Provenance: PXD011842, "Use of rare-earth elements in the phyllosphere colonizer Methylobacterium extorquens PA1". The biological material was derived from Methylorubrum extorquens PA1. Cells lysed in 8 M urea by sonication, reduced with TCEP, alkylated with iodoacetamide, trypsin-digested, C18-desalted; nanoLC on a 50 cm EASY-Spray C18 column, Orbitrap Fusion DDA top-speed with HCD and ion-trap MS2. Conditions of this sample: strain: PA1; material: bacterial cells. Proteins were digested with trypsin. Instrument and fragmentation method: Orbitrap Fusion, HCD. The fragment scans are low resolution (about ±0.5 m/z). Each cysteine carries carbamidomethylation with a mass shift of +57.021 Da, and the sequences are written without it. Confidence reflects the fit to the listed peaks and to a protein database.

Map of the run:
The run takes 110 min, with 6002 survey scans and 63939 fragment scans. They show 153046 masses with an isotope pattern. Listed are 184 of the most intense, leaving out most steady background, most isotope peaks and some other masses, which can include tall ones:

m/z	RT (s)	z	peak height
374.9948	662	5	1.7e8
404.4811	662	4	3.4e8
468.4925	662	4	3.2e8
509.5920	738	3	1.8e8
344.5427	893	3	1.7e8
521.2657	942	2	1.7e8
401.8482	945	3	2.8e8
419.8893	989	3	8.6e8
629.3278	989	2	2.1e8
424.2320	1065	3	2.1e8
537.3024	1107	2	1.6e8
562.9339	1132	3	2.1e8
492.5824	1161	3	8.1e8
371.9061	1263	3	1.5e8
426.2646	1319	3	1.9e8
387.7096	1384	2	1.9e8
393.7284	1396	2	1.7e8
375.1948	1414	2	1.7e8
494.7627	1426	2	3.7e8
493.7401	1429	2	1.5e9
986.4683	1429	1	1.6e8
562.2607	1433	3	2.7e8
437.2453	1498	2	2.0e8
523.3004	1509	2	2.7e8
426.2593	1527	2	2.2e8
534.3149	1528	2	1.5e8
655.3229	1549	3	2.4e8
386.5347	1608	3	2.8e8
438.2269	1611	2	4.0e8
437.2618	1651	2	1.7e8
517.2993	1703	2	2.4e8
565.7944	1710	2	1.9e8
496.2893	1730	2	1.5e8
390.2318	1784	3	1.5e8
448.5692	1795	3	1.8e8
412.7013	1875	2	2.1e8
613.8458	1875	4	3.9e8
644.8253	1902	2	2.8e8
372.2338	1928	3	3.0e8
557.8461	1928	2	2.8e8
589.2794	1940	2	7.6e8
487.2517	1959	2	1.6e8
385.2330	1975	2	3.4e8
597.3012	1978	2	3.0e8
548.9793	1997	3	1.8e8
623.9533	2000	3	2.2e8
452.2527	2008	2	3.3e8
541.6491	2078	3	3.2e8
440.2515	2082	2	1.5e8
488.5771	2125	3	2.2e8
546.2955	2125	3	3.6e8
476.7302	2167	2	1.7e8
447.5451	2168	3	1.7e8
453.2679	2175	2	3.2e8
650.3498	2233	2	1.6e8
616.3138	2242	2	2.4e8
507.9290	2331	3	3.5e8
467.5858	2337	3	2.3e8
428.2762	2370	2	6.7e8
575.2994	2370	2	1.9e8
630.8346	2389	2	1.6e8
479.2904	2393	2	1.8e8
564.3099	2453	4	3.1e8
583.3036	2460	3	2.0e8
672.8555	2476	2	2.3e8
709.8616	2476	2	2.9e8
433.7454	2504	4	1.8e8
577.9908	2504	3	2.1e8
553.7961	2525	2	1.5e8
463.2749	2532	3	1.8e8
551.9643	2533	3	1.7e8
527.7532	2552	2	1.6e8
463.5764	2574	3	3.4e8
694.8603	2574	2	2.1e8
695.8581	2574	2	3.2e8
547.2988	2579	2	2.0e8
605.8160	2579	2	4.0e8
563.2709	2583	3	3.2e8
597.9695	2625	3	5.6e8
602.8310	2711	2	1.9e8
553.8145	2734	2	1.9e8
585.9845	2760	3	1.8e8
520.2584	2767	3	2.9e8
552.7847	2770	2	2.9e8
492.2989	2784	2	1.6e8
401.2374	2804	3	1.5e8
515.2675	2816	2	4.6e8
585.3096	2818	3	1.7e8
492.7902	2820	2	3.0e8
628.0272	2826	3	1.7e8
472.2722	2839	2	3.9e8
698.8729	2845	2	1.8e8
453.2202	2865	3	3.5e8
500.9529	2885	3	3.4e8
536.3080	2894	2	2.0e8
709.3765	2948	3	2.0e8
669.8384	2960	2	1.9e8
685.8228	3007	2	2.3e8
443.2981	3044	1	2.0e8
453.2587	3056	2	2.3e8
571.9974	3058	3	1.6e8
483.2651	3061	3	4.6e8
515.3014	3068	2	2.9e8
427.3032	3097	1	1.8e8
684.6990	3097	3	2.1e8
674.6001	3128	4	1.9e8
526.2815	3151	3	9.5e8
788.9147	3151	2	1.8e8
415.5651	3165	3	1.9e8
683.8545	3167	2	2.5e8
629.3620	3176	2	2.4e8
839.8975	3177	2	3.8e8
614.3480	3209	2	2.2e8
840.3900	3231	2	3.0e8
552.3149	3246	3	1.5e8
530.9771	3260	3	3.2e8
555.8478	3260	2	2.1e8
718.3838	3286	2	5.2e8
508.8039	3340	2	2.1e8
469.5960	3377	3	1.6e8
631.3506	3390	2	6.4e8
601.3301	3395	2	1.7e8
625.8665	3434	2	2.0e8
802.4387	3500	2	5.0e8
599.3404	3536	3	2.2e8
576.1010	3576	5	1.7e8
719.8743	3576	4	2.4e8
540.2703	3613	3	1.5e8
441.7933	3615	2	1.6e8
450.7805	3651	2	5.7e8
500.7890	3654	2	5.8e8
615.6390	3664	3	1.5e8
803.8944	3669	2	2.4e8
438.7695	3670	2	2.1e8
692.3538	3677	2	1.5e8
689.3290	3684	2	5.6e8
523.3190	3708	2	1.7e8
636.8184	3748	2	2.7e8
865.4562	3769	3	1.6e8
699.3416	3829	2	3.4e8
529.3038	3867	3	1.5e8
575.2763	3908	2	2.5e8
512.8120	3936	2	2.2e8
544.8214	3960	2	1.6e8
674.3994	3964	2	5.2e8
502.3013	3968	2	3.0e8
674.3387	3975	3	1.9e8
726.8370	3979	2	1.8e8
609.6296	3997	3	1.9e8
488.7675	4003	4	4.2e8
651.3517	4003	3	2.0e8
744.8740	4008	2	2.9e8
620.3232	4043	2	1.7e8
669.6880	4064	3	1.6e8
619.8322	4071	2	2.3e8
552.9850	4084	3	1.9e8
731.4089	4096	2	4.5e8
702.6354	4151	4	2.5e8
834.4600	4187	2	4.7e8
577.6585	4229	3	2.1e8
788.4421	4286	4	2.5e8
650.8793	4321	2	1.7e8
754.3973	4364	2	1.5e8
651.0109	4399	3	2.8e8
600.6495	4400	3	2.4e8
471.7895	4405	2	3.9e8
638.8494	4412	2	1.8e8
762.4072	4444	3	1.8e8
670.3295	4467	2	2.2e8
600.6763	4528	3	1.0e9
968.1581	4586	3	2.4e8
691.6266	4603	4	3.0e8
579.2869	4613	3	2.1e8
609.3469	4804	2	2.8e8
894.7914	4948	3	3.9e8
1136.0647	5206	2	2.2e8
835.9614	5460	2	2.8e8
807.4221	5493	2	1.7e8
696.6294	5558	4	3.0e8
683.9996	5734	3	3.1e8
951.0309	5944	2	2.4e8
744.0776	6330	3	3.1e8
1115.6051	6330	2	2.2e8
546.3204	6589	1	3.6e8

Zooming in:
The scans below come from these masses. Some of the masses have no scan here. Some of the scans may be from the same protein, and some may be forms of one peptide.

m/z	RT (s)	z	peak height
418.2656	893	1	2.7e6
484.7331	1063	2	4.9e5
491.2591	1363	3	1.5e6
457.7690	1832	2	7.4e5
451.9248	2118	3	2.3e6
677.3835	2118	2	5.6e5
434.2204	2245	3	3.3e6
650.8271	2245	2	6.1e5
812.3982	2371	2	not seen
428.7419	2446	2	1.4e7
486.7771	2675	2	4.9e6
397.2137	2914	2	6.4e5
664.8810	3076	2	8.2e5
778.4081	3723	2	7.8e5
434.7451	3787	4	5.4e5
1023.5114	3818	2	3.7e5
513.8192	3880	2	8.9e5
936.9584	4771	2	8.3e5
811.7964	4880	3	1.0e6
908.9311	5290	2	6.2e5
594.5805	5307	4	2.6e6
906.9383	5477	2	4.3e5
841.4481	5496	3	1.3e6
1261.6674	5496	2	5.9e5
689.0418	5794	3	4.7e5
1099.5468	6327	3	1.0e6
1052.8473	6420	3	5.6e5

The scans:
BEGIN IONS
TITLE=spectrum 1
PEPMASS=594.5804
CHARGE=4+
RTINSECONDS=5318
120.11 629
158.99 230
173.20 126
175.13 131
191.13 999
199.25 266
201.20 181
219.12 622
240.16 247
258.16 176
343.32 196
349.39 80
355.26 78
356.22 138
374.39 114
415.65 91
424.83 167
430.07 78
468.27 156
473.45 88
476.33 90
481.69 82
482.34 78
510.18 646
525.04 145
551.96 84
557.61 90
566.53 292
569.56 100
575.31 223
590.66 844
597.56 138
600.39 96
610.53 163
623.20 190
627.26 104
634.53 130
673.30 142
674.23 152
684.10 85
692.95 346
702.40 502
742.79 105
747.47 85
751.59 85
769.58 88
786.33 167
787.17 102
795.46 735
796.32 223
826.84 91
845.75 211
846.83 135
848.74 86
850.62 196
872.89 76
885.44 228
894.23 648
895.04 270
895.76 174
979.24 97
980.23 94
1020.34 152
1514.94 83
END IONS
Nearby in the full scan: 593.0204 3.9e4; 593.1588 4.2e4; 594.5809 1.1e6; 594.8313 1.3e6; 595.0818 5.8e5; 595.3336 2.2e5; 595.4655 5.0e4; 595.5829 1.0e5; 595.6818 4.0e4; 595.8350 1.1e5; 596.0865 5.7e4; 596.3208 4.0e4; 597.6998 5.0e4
Proposed sequence: AFISGLPTWGTLIGLTHHGAAVR
Confidence in the match: very high
Other contenders: none
Source protein: Histidinol-phosphatase (Mchl_5019, B7KTZ3, Methylorubrum extorquens)
Fragment matches: {"120.11": "imm F", "158.99": "imm W", "173.20": "y_3++", "175.13": "y_1", "191.13": "a_2", "219.12": "b_2", "374.39": "y_7++", "424.83": "y_8++", "473.45": "y_5", "476.33": "b_5", "510.18": "y_10++ or b_15+++", "566.53": "y_11++ or b_11++", "610.53": "y_6", "623.20": "y_12++ or b_12++", "673.30": "y_13++", "692.95": "y_14-H2O++", "747.47": "y_7", "845.75": "y_16++", "894.23": "y_17++", "979.24": "y_19++"}

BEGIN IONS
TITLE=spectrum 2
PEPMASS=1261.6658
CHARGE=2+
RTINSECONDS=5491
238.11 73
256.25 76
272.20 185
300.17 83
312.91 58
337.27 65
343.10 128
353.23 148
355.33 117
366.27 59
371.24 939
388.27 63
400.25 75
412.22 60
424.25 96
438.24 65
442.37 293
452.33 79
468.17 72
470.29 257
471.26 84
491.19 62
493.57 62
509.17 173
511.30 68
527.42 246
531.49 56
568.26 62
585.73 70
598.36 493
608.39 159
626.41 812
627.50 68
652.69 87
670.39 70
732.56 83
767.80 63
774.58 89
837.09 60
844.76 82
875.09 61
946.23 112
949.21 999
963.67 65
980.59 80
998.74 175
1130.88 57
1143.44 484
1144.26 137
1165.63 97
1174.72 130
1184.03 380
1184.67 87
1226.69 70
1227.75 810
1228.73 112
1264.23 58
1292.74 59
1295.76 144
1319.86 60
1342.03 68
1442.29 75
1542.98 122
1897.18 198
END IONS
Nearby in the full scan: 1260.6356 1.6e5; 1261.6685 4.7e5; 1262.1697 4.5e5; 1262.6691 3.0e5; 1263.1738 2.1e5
Proposed sequence: GVPSADVPGTVTTLPGEIVFNAGAPR
Confidence in the match: very high
Other contenders: none
Source protein: Multifunctional fusion protein (ureB, A0A1S1P7X3, Methylorubrum extorquens)
Fragment matches: {"272.20": "y_2", "343.10": "y_3", "400.25": "y_4", "412.22": "b_5", "509.17": "b_6-H2O", "527.42": "b_6", "568.26": "y_6-NH3", "598.36": "a_7", "608.39": "b_7-H2O", "626.41": "b_7", "627.50": "b_7 isotope", "732.56": "y_7", "949.21": "y_19++", "980.59": "b_11", "998.74": "y_20++", "1130.88": "y_11", "1174.72": "y_24-H2O++", "1184.03": "y_24++", "1227.75": "y_12", "1228.73": "y_12 isotope", "1295.76": "b_14", "1542.98": "y_15", "1897.18": "y_19"}

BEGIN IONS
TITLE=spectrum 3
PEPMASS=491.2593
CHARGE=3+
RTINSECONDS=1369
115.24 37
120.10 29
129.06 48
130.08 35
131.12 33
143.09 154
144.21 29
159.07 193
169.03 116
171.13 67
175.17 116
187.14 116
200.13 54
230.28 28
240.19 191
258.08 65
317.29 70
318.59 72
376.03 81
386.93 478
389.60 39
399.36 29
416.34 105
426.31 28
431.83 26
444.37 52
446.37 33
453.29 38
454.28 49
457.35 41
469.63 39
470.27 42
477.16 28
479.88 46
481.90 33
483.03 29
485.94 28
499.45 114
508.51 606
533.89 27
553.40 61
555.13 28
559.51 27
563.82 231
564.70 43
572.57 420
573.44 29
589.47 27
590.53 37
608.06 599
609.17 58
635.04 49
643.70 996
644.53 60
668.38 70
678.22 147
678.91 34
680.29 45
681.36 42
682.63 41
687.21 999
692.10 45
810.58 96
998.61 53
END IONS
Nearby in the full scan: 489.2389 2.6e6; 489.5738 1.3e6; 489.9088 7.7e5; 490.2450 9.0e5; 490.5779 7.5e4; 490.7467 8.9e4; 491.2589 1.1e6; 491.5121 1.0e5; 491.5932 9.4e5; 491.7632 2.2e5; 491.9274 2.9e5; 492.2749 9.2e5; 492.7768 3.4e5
Proposed sequence: VSAAQGADGRLEAAR
Confidence in the match: very high
Other contenders: none
Source protein: Efflux RND transporter periplasmic adaptor subunit (KEC54_22110, A0AAX3WEE2, Methylorubrum extorquens)
Fragment matches: {"159.07": "a_2 or y_3++", "169.03": "b_2-H2O", "175.17": "y_1", "187.14": "b_2", "230.28": "a_3", "240.19": "b_3-H2O", "317.29": "y_3", "376.03": "y_11-H2O+++", "386.93": "y_7++", "444.37": "y_8++", "446.37": "y_4", "479.88": "y_9++", "499.45": "y_10-H2O++", "508.51": "y_10++", "559.51": "y_5", "572.57": "y_11++", "608.06": "y_12++", "643.70": "y_13++", "678.22": "y_14-H2O++ or y_14-NH3++", "687.21": "y_14++"}

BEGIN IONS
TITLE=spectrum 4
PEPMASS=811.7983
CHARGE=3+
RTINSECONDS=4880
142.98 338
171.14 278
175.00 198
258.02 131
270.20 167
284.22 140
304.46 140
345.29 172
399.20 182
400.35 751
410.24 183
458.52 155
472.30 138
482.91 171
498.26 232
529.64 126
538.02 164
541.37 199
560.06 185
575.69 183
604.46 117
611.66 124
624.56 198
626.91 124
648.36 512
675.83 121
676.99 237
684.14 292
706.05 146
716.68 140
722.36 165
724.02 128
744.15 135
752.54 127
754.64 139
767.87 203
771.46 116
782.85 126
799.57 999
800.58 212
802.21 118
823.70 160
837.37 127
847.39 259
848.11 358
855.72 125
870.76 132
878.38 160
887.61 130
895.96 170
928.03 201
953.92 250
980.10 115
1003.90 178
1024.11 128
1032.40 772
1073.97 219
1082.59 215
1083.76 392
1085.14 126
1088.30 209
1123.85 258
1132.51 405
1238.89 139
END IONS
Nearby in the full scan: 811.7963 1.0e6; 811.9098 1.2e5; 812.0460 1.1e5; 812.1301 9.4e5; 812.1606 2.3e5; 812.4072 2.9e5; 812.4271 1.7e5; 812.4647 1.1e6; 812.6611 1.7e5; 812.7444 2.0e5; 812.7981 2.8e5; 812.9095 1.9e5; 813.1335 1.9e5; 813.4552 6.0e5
Proposed sequence: AVVTGTLVPRDEILVAPEVEGLR
Confidence in the match: very high
Other contenders: none
Source protein: Efflux RND transporter periplasmic adaptor subunit (KEC54_22110, A0AAX3WEE2, Methylorubrum extorquens)
Fragment matches: {"142.98": "a_2", "171.14": "b_2", "175.00": "y_1", "270.20": "b_3", "345.29": "y_3", "400.35": "y_7++ or a_5", "410.24": "b_5-H2O", "722.36": "y_20+++", "724.02": "b_14-H2O++", "799.57": "y_7", "800.58": "y_7 isotope", "847.39": "y_15++", "1003.90": "y_18++", "1032.40": "y_19++", "1082.59": "y_10 or y_20++", "1132.51": "y_21++"}

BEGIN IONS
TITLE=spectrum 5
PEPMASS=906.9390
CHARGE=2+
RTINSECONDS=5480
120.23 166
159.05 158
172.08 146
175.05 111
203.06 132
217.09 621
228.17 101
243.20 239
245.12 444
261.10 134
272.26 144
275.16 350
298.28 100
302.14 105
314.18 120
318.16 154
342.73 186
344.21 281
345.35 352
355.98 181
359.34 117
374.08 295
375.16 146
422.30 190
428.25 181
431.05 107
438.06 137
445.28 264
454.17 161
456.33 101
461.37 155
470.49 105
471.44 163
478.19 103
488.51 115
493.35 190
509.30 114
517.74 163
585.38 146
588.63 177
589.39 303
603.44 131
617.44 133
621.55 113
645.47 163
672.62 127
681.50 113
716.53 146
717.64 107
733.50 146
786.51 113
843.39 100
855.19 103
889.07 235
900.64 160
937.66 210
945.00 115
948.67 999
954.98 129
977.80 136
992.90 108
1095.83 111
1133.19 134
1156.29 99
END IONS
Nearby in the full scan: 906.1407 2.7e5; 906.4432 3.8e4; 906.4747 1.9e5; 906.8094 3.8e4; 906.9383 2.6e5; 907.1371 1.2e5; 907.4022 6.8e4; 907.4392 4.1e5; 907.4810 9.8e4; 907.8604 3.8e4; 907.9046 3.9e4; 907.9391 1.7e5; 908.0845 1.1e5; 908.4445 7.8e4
Proposed sequence: MIEAADSFPMNLAFAGK
Confidence in the match: very high
Other contenders: none
Source protein: Urease subunit alpha (ureC, A0AAX3W9K3, Methylorubrum extorquens)
Fragment matches: {"120.23": "imm F", "217.09": "a_2", "245.12": "b_2", "275.16": "y_3", "374.08": "b_3", "422.30": "y_4", "445.28": "b_4", "493.35": "y_5", "589.39": "y_6-NH3", "603.44": "a_6", "948.67": "y_9"}

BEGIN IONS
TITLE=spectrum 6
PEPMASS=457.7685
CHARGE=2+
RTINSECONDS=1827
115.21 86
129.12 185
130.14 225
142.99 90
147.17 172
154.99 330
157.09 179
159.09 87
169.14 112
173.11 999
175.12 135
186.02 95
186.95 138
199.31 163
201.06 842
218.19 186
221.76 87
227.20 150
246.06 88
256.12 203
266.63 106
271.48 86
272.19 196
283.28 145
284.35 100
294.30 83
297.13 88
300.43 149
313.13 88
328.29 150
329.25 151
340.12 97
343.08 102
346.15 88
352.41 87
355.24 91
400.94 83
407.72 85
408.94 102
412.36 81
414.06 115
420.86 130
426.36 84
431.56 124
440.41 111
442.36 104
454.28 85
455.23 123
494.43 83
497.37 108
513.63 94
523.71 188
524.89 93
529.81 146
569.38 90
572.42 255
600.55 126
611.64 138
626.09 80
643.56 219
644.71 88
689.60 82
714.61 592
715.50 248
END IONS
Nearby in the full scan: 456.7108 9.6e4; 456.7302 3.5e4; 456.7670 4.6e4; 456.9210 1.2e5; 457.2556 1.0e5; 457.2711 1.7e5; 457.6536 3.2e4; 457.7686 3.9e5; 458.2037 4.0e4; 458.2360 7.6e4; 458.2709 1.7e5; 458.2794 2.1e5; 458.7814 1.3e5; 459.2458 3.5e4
Proposed sequence: AEAAILQAK
Confidence in the match: very high
Other contenders: none
Source protein: Efflux RND transporter periplasmic adaptor subunit (KEC54_22110, A0AAX3WEE2, Methylorubrum extorquens)
Fragment matches: {"129.12": "y_1-H2O", "130.14": "y_1-NH3", "147.17": "y_1", "173.11": "a_2", "201.06": "b_2", "218.19": "y_2", "272.19": "b_3", "328.29": "y_3-H2O", "329.25": "y_3-NH3", "442.36": "y_4-NH3", "569.38": "b_6", "572.42": "y_5", "643.56": "y_6", "644.71": "y_6 isotope", "714.61": "y_7", "715.50": "y_7 isotope"}

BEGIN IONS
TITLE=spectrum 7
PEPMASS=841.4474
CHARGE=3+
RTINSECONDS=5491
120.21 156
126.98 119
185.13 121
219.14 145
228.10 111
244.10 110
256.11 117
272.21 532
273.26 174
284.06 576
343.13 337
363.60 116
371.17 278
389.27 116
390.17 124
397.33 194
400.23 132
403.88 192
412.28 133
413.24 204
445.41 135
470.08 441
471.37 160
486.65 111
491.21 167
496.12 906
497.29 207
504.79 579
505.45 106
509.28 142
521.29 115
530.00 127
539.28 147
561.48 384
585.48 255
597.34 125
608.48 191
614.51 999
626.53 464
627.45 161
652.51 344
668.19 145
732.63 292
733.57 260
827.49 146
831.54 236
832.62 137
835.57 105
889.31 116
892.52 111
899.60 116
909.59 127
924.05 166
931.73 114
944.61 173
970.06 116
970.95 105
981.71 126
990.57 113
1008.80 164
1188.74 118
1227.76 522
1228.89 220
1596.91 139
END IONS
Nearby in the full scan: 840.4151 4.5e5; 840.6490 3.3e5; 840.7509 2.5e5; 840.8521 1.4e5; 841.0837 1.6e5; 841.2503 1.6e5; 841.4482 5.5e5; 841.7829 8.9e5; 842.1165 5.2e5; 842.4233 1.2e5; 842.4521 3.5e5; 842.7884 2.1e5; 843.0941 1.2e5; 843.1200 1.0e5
Same neutral mass as scan 2, at another charge and at about the same time. Shared peaks include that scan's b_5, b_7, y_2, y_3, y_4, y_7 and y_12.
Proposed sequence: GVPSADVPGTVTTLPGEIVFNAGAPR
Confidence in the match: high
Other contenders: none
Source protein: Multifunctional fusion protein (ureB, A0A1S1P7X3, Methylorubrum extorquens)
Fragment matches: {"120.21": "imm F", "272.21": "y_2", "343.13": "y_3", "400.23": "y_4", "412.28": "b_5", "471.37": "y_5", "509.28": "b_6-H2O", "585.48": "y_6", "608.48": "b_7-H2O", "614.51": "y_12++", "626.53": "b_7", "627.45": "b_7 isotope", "732.63": "y_7", "831.54": "y_8", "832.62": "y_8 isotope", "835.57": "p-H2O+++", "944.61": "y_9", "1227.76": "y_12", "1228.89": "y_12 isotope"}

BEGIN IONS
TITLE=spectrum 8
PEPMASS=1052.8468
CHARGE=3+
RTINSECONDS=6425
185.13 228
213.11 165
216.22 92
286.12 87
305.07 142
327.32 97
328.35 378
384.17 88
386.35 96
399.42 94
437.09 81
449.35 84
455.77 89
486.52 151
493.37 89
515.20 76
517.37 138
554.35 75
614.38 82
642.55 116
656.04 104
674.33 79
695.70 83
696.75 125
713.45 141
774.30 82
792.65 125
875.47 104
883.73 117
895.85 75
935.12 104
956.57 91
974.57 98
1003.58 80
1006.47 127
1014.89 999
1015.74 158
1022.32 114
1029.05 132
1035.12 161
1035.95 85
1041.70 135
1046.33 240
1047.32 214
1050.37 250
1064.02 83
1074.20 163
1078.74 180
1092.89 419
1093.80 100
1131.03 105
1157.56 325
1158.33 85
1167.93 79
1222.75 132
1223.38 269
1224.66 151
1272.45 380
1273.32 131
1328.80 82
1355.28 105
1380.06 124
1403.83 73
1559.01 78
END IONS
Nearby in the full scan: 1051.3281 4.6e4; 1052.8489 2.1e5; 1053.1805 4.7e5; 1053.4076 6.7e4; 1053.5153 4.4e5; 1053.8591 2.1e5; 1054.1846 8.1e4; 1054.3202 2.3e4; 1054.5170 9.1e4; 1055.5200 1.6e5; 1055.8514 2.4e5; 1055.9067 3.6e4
Proposed sequence: VLDASQVMEGVPEMIHDIQVEATFPDGTK
Confidence in the match: very high
Other contenders: none
Source protein: Multifunctional fusion protein (ureB, A0A1S1P7X3, Methylorubrum extorquens)
Fragment matches: {"185.13": "a_2", "213.11": "b_2", "305.07": "y_3", "328.35": "b_3", "399.42": "b_4", "486.52": "b_5", "517.37": "y_5", "614.38": "b_6", "713.45": "b_7", "956.57": "b_9-NH3", "1014.89": "y_18++", "1064.02": "y_19++", "1092.89": "y_20++", "1157.56": "y_21++", "1222.75": "y_22++", "1272.45": "y_23++", "1380.06": "y_25++", "1403.83": "y_13-NH3"}

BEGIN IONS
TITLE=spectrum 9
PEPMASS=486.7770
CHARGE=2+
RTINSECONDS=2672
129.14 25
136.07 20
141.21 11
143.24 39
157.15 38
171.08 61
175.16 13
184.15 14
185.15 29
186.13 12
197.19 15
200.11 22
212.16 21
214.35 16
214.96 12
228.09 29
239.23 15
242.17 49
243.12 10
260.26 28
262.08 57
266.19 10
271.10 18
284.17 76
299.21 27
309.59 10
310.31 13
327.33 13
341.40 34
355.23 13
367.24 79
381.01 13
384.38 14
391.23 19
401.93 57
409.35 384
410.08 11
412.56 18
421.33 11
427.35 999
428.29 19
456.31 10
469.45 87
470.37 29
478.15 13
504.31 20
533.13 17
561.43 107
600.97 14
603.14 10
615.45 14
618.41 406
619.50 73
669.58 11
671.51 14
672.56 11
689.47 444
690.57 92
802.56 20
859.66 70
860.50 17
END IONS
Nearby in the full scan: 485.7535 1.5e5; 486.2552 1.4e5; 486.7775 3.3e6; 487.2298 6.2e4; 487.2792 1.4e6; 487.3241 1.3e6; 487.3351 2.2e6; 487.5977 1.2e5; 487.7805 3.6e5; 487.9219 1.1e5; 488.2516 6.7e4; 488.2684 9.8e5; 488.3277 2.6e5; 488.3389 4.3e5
Proposed sequence: LGIAGGLESR
Confidence in the match: very high
Other contenders: none
Source protein: Uncharacterized protein (TK0001_4918, A0A2N9AW06, Methylorubrum extorquens)
Fragment matches: {"143.24": "a_2", "157.15": "y_1-H2O", "171.08": "b_2", "262.08": "y_2", "284.17": "b_3", "401.93": "y_8++", "469.45": "b_6", "470.37": "b_6 isotope", "561.43": "y_5", "618.41": "y_6", "619.50": "y_6 isotope", "689.47": "y_7", "690.57": "y_7 isotope", "859.66": "y_9", "860.50": "y_9 isotope"}

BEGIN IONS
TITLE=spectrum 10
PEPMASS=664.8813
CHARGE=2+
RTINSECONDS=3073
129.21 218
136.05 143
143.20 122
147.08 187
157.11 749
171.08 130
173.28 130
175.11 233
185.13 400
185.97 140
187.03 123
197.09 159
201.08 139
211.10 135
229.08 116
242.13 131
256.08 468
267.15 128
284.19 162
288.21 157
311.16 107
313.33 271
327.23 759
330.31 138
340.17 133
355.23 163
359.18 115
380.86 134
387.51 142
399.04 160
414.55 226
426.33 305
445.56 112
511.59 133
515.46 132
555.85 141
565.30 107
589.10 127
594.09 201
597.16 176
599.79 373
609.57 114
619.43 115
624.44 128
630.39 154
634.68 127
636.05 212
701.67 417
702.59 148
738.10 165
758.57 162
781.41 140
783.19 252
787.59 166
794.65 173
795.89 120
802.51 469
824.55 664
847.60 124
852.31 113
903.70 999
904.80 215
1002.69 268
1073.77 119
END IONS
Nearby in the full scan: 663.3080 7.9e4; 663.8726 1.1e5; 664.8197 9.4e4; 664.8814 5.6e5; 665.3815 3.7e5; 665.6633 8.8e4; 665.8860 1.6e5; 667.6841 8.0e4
Proposed sequence: ALAAVTTGEQVIR
Confidence in the match: very high
Other contenders: none
Source protein: Protein nucleotidyltransferase YdiU (ydiU, A9W9J2, Methylorubrum extorquens)
Fragment matches: {"157.11": "a_2 or y_1-H2O", "175.11": "y_1", "185.13": "b_2", "256.08": "b_3", "288.21": "y_2", "327.23": "b_4", "387.51": "y_3", "426.33": "b_5", "515.46": "y_4", "701.67": "y_6", "702.59": "y_6 isotope", "802.51": "y_7", "903.70": "y_8", "904.80": "y_8 isotope", "1002.69": "y_9", "1073.77": "y_10"}

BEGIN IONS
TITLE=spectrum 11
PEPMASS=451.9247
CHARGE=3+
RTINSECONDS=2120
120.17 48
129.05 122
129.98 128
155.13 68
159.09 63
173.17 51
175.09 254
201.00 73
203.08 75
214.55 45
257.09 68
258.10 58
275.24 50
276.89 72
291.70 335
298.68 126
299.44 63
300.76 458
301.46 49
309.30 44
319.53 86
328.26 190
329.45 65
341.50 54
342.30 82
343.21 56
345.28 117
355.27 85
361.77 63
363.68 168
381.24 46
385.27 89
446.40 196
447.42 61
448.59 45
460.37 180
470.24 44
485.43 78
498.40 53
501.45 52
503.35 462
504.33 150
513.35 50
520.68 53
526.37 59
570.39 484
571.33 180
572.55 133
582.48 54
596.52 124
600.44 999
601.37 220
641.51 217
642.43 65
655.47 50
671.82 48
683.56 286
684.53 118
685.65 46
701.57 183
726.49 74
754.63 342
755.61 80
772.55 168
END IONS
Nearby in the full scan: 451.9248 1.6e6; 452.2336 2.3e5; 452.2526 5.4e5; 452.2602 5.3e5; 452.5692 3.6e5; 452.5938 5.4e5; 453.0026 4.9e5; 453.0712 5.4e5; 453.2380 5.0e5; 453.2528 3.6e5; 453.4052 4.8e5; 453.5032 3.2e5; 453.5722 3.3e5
Proposed sequence: GQRLDIAPGTAVR
Confidence in the match: very high
Other contenders: none
Source protein: Multifunctional fusion protein (ureB, A0A1S1P7X3, Methylorubrum extorquens)
Fragment matches: {"173.17": "y_3++", "175.09": "y_1", "300.76": "y_6++", "328.26": "y_3-NH3", "342.30": "b_3 or b_6++", "345.28": "y_3", "446.40": "y_4", "447.42": "y_4 isotope", "485.43": "y_5-H2O", "503.35": "y_5", "504.33": "y_5 isotope", "570.39": "b_5", "571.33": "b_5 isotope", "600.44": "y_6", "601.37": "y_6 isotope", "683.56": "b_6", "684.53": "b_6 isotope", "754.63": "b_7", "755.61": "b_7 isotope"}

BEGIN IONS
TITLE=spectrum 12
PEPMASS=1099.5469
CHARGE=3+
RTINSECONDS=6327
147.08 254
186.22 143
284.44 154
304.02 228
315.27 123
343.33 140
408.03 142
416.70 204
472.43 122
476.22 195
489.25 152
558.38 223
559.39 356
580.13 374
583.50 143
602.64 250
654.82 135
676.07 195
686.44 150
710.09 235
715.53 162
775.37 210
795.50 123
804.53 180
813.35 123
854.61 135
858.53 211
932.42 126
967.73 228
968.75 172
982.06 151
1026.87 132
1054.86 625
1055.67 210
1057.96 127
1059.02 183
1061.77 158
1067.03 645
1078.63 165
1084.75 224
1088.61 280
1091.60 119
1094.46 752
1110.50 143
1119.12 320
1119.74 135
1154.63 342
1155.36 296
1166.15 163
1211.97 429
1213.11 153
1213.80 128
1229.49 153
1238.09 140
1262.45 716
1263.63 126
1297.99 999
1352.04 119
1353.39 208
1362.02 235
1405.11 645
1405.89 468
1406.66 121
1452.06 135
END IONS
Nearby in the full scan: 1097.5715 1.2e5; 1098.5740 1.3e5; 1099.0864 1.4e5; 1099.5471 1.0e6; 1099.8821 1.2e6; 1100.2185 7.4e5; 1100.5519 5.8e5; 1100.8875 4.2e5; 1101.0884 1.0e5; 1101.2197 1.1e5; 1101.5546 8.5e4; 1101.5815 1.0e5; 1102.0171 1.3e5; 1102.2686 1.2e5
Proposed sequence: DGMGQSQATNAEGAVDTVITNAVVLDHWGIVK
Confidence in the match: high
Other contenders: none
Source protein: Urease subunit alpha (ureC, A0AAX3W9K3, Methylorubrum extorquens)
Fragment matches: {"147.08": "y_1", "304.02": "b_3", "489.25": "b_5", "558.38": "b_6-H2O", "559.39": "b_6-NH3", "602.64": "y_5", "676.07": "y_12++", "686.44": "b_7-H2O", "775.37": "b_8", "854.61": "y_7", "967.73": "y_8", "968.75": "y_8 isotope", "1405.11": "y_27++", "1452.06": "y_13"}

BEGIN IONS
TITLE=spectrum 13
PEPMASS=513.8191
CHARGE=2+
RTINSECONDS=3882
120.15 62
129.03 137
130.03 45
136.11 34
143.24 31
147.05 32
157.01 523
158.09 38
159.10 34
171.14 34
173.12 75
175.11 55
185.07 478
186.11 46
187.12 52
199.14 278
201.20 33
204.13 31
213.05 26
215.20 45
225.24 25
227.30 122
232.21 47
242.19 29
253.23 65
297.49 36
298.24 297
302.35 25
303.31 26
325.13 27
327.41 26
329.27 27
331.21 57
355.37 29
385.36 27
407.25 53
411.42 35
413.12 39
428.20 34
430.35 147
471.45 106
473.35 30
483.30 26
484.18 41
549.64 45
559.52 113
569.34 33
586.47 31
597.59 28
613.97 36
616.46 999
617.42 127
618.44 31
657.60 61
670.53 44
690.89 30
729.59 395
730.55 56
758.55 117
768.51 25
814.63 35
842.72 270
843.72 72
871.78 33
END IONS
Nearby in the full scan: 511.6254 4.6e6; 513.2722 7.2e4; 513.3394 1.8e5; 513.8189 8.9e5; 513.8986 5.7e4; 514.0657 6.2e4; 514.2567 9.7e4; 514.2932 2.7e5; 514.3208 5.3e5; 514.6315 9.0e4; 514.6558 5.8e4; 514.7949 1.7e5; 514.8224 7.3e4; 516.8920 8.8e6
Proposed sequence: AILLGEVVGR
Confidence in the match: very high
Other contenders: none
Source protein: Protein nucleotidyltransferase YdiU (ydiU, A9W9J2, Methylorubrum extorquens)
Fragment matches: {"157.01": "a_2 or y_1-H2O", "175.11": "y_1", "185.07": "b_2", "215.20": "y_2-NH3", "232.21": "y_2", "298.24": "b_3", "331.21": "y_3", "411.42": "b_4", "430.35": "y_4", "559.52": "y_5", "616.46": "y_6", "617.42": "y_6 isotope", "729.59": "y_7", "730.55": "y_7 isotope", "842.72": "y_8", "843.72": "y_8 isotope"}

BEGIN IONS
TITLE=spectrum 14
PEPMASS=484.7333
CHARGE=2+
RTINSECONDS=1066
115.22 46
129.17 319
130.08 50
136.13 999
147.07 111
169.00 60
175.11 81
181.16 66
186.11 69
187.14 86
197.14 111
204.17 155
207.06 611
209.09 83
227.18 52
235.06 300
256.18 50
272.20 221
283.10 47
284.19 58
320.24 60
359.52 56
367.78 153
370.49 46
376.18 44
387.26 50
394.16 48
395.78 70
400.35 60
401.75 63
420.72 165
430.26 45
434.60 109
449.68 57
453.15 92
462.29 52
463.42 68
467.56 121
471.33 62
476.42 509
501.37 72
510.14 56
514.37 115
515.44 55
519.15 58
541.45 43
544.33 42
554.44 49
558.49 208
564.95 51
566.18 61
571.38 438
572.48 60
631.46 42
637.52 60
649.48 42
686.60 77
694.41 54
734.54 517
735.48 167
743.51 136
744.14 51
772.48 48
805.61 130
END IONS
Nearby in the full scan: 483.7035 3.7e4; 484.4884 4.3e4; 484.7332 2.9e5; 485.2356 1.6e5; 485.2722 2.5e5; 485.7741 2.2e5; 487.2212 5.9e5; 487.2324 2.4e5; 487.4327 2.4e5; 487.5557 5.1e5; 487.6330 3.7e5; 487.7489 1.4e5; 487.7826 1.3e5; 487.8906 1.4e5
Proposed sequence: YAYGNQPR
Confidence in the match: very high
Other contenders: none
Source protein: Protein nucleotidyltransferase YdiU (ydiU, A9W9J2, Methylorubrum extorquens)
Fragment matches: {"175.11": "y_1", "207.06": "a_2", "235.06": "b_2", "272.20": "y_2", "367.78": "y_6++", "400.35": "y_3", "514.37": "y_4", "554.44": "y_5-NH3", "571.38": "y_5", "572.48": "y_5 isotope", "734.54": "y_6", "735.48": "y_6 isotope", "805.61": "y_7"}

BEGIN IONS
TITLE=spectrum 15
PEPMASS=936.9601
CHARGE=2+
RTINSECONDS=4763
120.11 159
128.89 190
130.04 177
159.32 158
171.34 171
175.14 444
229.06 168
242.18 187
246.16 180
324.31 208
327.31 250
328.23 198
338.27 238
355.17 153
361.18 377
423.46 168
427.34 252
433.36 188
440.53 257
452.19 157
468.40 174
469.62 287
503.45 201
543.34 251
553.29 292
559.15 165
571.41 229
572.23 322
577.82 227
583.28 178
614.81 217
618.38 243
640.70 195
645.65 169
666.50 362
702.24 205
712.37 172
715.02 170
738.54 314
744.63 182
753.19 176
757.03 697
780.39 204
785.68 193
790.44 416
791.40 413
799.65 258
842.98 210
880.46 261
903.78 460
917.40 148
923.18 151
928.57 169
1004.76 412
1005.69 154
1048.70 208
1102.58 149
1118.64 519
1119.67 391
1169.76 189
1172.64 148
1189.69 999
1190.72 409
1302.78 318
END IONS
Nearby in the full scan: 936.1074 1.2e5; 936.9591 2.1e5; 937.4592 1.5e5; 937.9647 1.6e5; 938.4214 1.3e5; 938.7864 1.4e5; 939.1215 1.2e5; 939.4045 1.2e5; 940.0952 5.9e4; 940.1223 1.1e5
Proposed sequence: TDSGPLLANTLGDDAAWR
Confidence in the match: very high
Other contenders: none
Source protein: cellulase (TK0001_4697, A0A2N9AVD0, Methylorubrum extorquens)
Fragment matches: {"159.32": "imm W", "175.14": "y_1", "361.18": "b_4 or y_2", "503.45": "y_4", "543.34": "a_6", "553.29": "b_6-H2O", "571.41": "b_6", "618.38": "y_5", "666.50": "b_7-H2O", "757.03": "y_14++", "785.68": "y_15++", "790.44": "y_7", "1004.76": "y_9", "1005.69": "y_9 isotope", "1118.64": "y_10", "1119.67": "y_10 isotope", "1172.64": "y_11-NH3", "1189.69": "y_11", "1190.72": "y_11 isotope", "1302.78": "y_12"}

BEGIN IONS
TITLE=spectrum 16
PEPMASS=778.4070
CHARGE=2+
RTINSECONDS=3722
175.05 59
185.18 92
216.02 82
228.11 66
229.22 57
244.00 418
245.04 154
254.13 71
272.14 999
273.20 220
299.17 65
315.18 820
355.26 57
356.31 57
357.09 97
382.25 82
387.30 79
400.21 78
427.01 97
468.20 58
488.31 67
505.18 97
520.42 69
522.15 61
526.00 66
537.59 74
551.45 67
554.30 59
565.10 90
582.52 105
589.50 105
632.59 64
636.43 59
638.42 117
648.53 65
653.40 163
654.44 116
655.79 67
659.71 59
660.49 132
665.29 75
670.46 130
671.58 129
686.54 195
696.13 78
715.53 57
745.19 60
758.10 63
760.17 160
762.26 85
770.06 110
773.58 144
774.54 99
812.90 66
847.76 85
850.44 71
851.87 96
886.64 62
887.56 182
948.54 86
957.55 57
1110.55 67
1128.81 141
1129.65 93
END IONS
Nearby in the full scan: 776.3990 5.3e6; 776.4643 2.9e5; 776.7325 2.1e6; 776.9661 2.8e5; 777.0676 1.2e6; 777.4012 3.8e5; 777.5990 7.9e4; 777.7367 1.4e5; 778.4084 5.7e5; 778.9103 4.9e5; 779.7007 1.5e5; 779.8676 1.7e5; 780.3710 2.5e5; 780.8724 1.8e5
Proposed sequence: NEALGNAILATTDPR
Confidence in the match: very high
Other contenders: none
Source protein: Histidinol-phosphatase (Mchl_5019, B7KTZ3, Methylorubrum extorquens)
Fragment matches: {"244.00": "b_2", "272.14": "y_2", "315.18": "b_3", "387.30": "y_3", "400.21": "a_4", "468.20": "b_5-NH3", "488.31": "y_4", "565.10": "y_11++", "582.52": "b_6-NH3", "589.50": "y_5", "653.40": "b_7-NH3", "660.49": "y_6", "670.46": "b_7", "773.58": "y_7", "886.64": "y_8", "957.55": "y_9", "1128.81": "y_11", "1129.65": "y_11 isotope"}

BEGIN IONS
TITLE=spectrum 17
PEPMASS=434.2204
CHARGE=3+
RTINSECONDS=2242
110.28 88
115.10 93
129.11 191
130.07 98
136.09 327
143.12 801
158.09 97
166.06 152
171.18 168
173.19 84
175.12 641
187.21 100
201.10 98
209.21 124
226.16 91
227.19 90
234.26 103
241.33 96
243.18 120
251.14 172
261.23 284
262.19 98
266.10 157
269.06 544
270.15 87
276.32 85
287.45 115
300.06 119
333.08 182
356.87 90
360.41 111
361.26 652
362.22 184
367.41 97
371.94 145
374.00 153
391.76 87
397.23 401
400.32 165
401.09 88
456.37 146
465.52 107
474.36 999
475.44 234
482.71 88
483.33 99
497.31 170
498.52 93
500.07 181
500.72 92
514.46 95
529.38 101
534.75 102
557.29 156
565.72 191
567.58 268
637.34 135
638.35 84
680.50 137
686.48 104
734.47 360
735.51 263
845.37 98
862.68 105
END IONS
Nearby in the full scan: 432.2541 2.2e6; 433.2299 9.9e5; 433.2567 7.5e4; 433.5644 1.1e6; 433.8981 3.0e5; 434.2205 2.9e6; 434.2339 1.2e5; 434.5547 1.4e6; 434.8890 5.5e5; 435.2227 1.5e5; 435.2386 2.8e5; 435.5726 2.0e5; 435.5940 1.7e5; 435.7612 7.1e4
Proposed sequence: GLMHQPYLGER
Confidence in the match: very high
Other contenders: none
Source protein: Histidinol-phosphatase (Mchl_5019, B7KTZ3, Methylorubrum extorquens)
Fragment matches: {"110.28": "imm H", "136.09": "imm Y", "143.12": "a_2", "171.18": "b_2", "175.12": "y_1", "361.26": "y_3", "362.22": "y_3 isotope", "456.37": "y_4-H2O", "474.36": "y_4", "475.44": "y_4 isotope", "637.34": "y_5", "734.47": "y_6"}

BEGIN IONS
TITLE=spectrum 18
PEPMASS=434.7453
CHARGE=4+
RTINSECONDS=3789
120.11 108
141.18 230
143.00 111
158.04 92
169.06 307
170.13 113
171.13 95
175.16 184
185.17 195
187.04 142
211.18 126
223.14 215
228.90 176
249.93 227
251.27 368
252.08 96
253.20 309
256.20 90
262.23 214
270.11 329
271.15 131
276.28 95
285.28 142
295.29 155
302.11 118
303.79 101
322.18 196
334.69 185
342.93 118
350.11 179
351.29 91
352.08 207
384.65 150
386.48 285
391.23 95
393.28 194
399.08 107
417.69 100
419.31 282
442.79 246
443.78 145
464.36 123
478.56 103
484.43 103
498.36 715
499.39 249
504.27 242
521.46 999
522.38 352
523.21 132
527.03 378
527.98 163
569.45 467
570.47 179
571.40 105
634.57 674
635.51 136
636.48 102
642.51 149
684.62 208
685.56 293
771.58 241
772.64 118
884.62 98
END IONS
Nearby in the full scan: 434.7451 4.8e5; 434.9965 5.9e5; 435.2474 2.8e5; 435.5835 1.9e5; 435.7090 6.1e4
Proposed sequence: IRLDADPALHIGAFAR
Confidence in the match: very high
Other contenders: none
Source protein: Efflux RND transporter periplasmic adaptor subunit (KEC54_22110, A0AAX3WEE2, Methylorubrum extorquens)
Fragment matches: {"120.11": "imm F", "175.16": "y_1", "249.93": "b_4++", "253.20": "b_2-NH3", "270.11": "b_2", "342.93": "b_6++", "393.28": "y_3", "464.36": "y_4", "478.56": "y_9++", "498.36": "b_4", "499.39": "b_4 isotope", "521.46": "y_5", "522.38": "y_5 isotope", "527.03": "y_10++", "569.45": "b_5", "570.47": "b_5 isotope", "634.57": "y_6", "635.51": "y_6 isotope", "684.62": "b_6", "771.58": "y_7", "772.64": "y_7 isotope", "884.62": "y_8"}

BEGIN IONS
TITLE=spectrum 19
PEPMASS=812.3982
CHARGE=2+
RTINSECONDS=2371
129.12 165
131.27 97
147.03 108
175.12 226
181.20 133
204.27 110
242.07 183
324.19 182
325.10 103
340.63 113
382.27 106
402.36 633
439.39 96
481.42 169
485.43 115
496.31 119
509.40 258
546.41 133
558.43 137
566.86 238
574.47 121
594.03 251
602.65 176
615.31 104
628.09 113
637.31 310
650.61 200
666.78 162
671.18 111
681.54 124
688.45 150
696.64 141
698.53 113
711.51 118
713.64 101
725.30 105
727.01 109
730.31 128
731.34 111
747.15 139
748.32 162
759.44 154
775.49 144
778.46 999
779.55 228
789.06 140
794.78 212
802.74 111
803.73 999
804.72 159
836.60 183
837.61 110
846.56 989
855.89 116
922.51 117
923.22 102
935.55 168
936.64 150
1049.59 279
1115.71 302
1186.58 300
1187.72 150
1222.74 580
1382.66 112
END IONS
Proposed sequence: [-17.0265]-QRGALPGDASGNDNLR
Confidence in the match: very high
Other contenders: none
Source protein: Urease subunit alpha (ureC, A0AAX3W9K3, Methylorubrum extorquens)
Fragment matches: {"175.12": "y_1", "402.36": "y_3", "481.42": "a_5 or y_9++", "509.40": "b_5", "558.43": "y_11++", "650.61": "y_13++", "688.45": "y_6", "775.49": "y_7", "778.46": "b_8", "779.55": "b_8 isotope", "803.73": "p-H2O++", "846.56": "y_8", "1115.71": "y_11", "1222.74": "b_13"}

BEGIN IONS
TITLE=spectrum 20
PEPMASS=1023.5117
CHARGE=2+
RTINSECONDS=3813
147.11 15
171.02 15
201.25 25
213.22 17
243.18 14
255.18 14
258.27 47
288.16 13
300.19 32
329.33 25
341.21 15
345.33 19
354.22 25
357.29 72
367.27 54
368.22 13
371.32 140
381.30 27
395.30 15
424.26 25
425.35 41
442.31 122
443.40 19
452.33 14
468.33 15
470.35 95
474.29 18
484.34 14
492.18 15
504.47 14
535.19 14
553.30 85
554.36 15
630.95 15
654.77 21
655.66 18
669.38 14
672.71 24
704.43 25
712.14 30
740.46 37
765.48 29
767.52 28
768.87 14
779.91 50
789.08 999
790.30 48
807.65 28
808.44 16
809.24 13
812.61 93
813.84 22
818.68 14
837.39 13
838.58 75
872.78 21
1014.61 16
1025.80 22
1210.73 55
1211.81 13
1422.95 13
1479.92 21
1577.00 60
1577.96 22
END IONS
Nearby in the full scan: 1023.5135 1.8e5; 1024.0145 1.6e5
Proposed sequence: LGEAVPGPDGEPDPAAVEAVR
Confidence in the match: very high
Other contenders: none
Source protein: Protein nucleotidyltransferase YdiU (ydiU, A9W9J2, Methylorubrum extorquens)
Fragment matches: {"300.19": "b_3", "345.33": "y_3", "354.22": "b_4-NH3", "371.32": "b_4", "442.31": "a_5", "470.35": "b_5", "704.43": "b_8-NH3", "712.14": "y_14++", "740.46": "y_15++", "789.08": "y_16++", "812.61": "y_8", "838.58": "y_17++", "1210.73": "y_12", "1211.81": "y_12 isotope", "1479.92": "y_15", "1577.00": "y_16", "1577.96": "y_16 isotope"}

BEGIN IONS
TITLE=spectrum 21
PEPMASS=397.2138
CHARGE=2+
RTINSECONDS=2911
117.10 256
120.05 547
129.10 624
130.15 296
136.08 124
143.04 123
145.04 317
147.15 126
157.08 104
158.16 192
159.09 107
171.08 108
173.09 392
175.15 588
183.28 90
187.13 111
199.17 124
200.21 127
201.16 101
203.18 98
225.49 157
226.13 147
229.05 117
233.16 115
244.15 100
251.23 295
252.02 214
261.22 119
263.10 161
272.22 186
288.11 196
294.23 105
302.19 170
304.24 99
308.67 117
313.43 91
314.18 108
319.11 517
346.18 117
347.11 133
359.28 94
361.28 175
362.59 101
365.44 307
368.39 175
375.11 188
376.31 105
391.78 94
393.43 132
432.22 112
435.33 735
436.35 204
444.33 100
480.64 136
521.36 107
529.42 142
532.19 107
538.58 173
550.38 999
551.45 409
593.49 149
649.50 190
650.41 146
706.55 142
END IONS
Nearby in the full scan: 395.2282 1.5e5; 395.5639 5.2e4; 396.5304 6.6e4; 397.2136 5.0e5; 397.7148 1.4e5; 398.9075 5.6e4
Proposed sequence: SGVDFLR
Confidence in the match: very high
Other contenders: none
Source protein: cellulase (TK0001_4697, A0A2N9AVD0, Methylorubrum extorquens)
Fragment matches: {"117.10": "a_2", "120.05": "imm F", "145.04": "b_2", "175.15": "y_1", "226.13": "b_3-H2O", "244.15": "b_3", "288.11": "y_2", "359.28": "b_4", "435.33": "y_3", "436.35": "y_3 isotope", "550.38": "y_4", "551.45": "y_4 isotope", "649.50": "y_5", "706.55": "y_6"}

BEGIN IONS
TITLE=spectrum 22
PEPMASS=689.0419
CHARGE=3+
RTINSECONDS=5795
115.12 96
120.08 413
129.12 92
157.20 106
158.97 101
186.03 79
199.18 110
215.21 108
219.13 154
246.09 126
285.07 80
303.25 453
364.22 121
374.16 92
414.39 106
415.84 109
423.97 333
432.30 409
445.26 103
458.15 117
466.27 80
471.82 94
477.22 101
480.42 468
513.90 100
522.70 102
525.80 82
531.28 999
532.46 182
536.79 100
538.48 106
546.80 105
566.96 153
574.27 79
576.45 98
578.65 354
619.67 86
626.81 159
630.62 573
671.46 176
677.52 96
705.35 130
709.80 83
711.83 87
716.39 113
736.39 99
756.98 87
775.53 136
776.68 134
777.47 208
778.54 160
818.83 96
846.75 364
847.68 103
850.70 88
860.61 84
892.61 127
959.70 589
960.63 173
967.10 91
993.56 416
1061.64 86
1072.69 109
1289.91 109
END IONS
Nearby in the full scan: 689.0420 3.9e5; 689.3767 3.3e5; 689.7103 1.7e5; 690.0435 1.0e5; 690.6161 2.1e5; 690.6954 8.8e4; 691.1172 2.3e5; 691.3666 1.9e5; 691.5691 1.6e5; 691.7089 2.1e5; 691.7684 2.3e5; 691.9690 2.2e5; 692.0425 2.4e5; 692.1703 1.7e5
Proposed sequence: LNHPEAIALITDFVVEGAR
Confidence in the match: very high
Other contenders: none
Source protein: Multifunctional fusion protein (ureB, A0A1S1P7X3, Methylorubrum extorquens)
Fragment matches: {"120.08": "imm F", "157.20": "y_1-H2O", "246.09": "y_2", "303.25": "y_3", "423.97": "b_8++", "432.30": "y_4", "445.26": "b_4-NH3", "480.42": "b_9++", "531.28": "y_5", "532.46": "y_5 isotope", "536.79": "b_10++", "574.27": "b_5-NH3", "578.65": "b_11-H2O++", "630.62": "y_6", "775.53": "b_7", "777.47": "y_7", "846.75": "b_8", "847.68": "b_8 isotope", "892.61": "y_8", "959.70": "b_9", "960.63": "b_9 isotope", "993.56": "y_9", "1072.69": "b_10"}

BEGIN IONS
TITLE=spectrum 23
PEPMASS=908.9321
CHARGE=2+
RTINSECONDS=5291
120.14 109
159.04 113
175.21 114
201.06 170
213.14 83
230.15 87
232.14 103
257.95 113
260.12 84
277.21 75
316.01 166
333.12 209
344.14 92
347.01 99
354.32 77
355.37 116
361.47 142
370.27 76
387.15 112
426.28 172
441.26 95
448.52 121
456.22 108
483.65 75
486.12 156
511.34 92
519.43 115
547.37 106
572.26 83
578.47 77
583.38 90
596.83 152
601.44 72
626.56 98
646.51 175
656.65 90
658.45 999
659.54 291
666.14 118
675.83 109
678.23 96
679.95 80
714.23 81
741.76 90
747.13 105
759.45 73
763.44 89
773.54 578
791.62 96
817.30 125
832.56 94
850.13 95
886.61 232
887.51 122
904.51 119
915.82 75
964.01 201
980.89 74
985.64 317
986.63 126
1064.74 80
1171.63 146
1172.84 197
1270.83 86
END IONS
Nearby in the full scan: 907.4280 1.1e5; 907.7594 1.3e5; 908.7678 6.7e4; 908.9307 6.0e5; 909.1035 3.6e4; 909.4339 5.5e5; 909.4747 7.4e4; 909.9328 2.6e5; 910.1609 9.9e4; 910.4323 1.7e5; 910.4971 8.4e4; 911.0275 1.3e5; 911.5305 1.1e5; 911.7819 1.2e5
Proposed sequence: ADAECVWVLDPIDGTR
Confidence in the match: very high
Other contenders: none
Source protein: Histidinol-phosphatase (Mchl_5019, B7KTZ3, Methylorubrum extorquens)
Fragment matches: {"175.21": "y_1", "230.15": "a_3", "333.12": "y_3", "370.27": "b_4-NH3", "387.15": "b_4", "448.52": "y_4", "519.43": "a_5", "547.37": "b_5", "646.51": "b_6", "658.45": "y_6", "659.54": "y_6 isotope", "773.54": "y_7", "832.56": "b_7", "886.61": "y_8", "887.51": "y_8 isotope", "985.64": "y_9", "986.63": "y_9 isotope", "1171.63": "y_10", "1270.83": "y_11"}

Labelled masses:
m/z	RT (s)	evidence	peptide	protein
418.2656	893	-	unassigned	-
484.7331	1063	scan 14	YAYGNQPR	ydiU
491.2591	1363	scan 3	VSAAQGADGRLEAAR	Efflux RND transporter periplasmic adaptor subunit (A0AAX3WEE2)
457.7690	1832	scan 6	AEAAILQAK	Efflux RND transporter periplasmic adaptor subunit (A0AAX3WEE2)
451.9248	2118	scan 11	GQRLDIAPGTAVR	ureB
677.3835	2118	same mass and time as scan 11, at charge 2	GQRLDIAPGTAVR	ureB
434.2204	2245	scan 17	GLMHQPYLGER	Histidinol-phosphatase (B7KTZ3)
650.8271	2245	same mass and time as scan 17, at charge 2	GLMHQPYLGER	Histidinol-phosphatase (B7KTZ3)
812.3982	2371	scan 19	[-17.0265]-QRGALPGDASGNDNLR	ureC
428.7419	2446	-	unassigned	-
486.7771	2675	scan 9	LGIAGGLESR	Uncharacterized protein (A0A2N9AW06)
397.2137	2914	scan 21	SGVDFLR	cellulase (A0A2N9AVD0)
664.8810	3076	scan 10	ALAAVTTGEQVIR	ydiU
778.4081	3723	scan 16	NEALGNAILATTDPR	Histidinol-phosphatase (B7KTZ3)
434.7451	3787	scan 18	IRLDADPALHIGAFAR	Efflux RND transporter periplasmic adaptor subunit (A0AAX3WEE2)
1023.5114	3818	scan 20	LGEAVPGPDGEPDPAAVEAVR	ydiU
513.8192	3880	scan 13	AILLGEVVGR	ydiU
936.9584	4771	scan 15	TDSGPLLANTLGDDAAWR	cellulase (A0A2N9AVD0)
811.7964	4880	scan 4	AVVTGTLVPRDEILVAPEVEGLR	Efflux RND transporter periplasmic adaptor subunit (A0AAX3WEE2)
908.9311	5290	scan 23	ADAECVWVLDPIDGTR	Histidinol-phosphatase (B7KTZ3)
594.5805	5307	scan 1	AFISGLPTWGTLIGLTHHGAAVR	Histidinol-phosphatase (B7KTZ3)
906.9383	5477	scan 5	MIEAADSFPMNLAFAGK	ureC
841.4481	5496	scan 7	GVPSADVPGTVTTLPGEIVFNAGAPR	ureB
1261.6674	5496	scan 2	GVPSADVPGTVTTLPGEIVFNAGAPR	ureB
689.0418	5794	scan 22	LNHPEAIALITDFVVEGAR	ureB
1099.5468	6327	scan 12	DGMGQSQATNAEGAVDTVITNAVVLDHWGIVK	ureC
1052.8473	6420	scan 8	VLDASQVMEGVPEMIHDIQVEATFPDGTK	ureB

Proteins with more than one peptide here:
- Scans 1, 16, 17 and 23: 4 peptides of Histidinol-phosphatase (Mchl_5019, B7KTZ3, Methylorubrum extorquens). These scans cover residues 79-128 and 152-166 of its 263 residues.
- Scans 2, 7, 8, 11 and 22: 4 peptides of Multifunctional fusion protein (ureB, A0A1S1P7X3, Methylorubrum extorquens). These scans cover residues 30-48, 63-91, 101-126 and 163-175 of its 206 residues.
- Scans 3, 4, 6 and 18: 4 peptides of Efflux RND transporter periplasmic adaptor subunit (KEC54_22110, A0AAX3WEE2, Methylorubrum extorquens). These scans cover residues 59-81, 121-129, 167-181 and 297-312 of its 402 residues.
- Scans 5, 12 and 19: 3 peptides of Urease subunit alpha (ureC, A0AAX3W9K3, Methylorubrum extorquens). These scans cover residues 59-90, 187-203 and 391-406 of its 575 residues.
- Scans 10, 13, 14 and 20: 4 peptides of Protein nucleotidyltransferase YdiU (ydiU, A9W9J2, Methylorubrum extorquens). These scans cover residues 92-101, 150-162, 284-291 and 376-396 of its 497 residues.
- Scans 15 and 21: 2 peptides of cellulase (TK0001_4697, A0A2N9AVD0, Methylorubrum extorquens). These scans cover residues 95-112 and 287-293 of its 431 residues.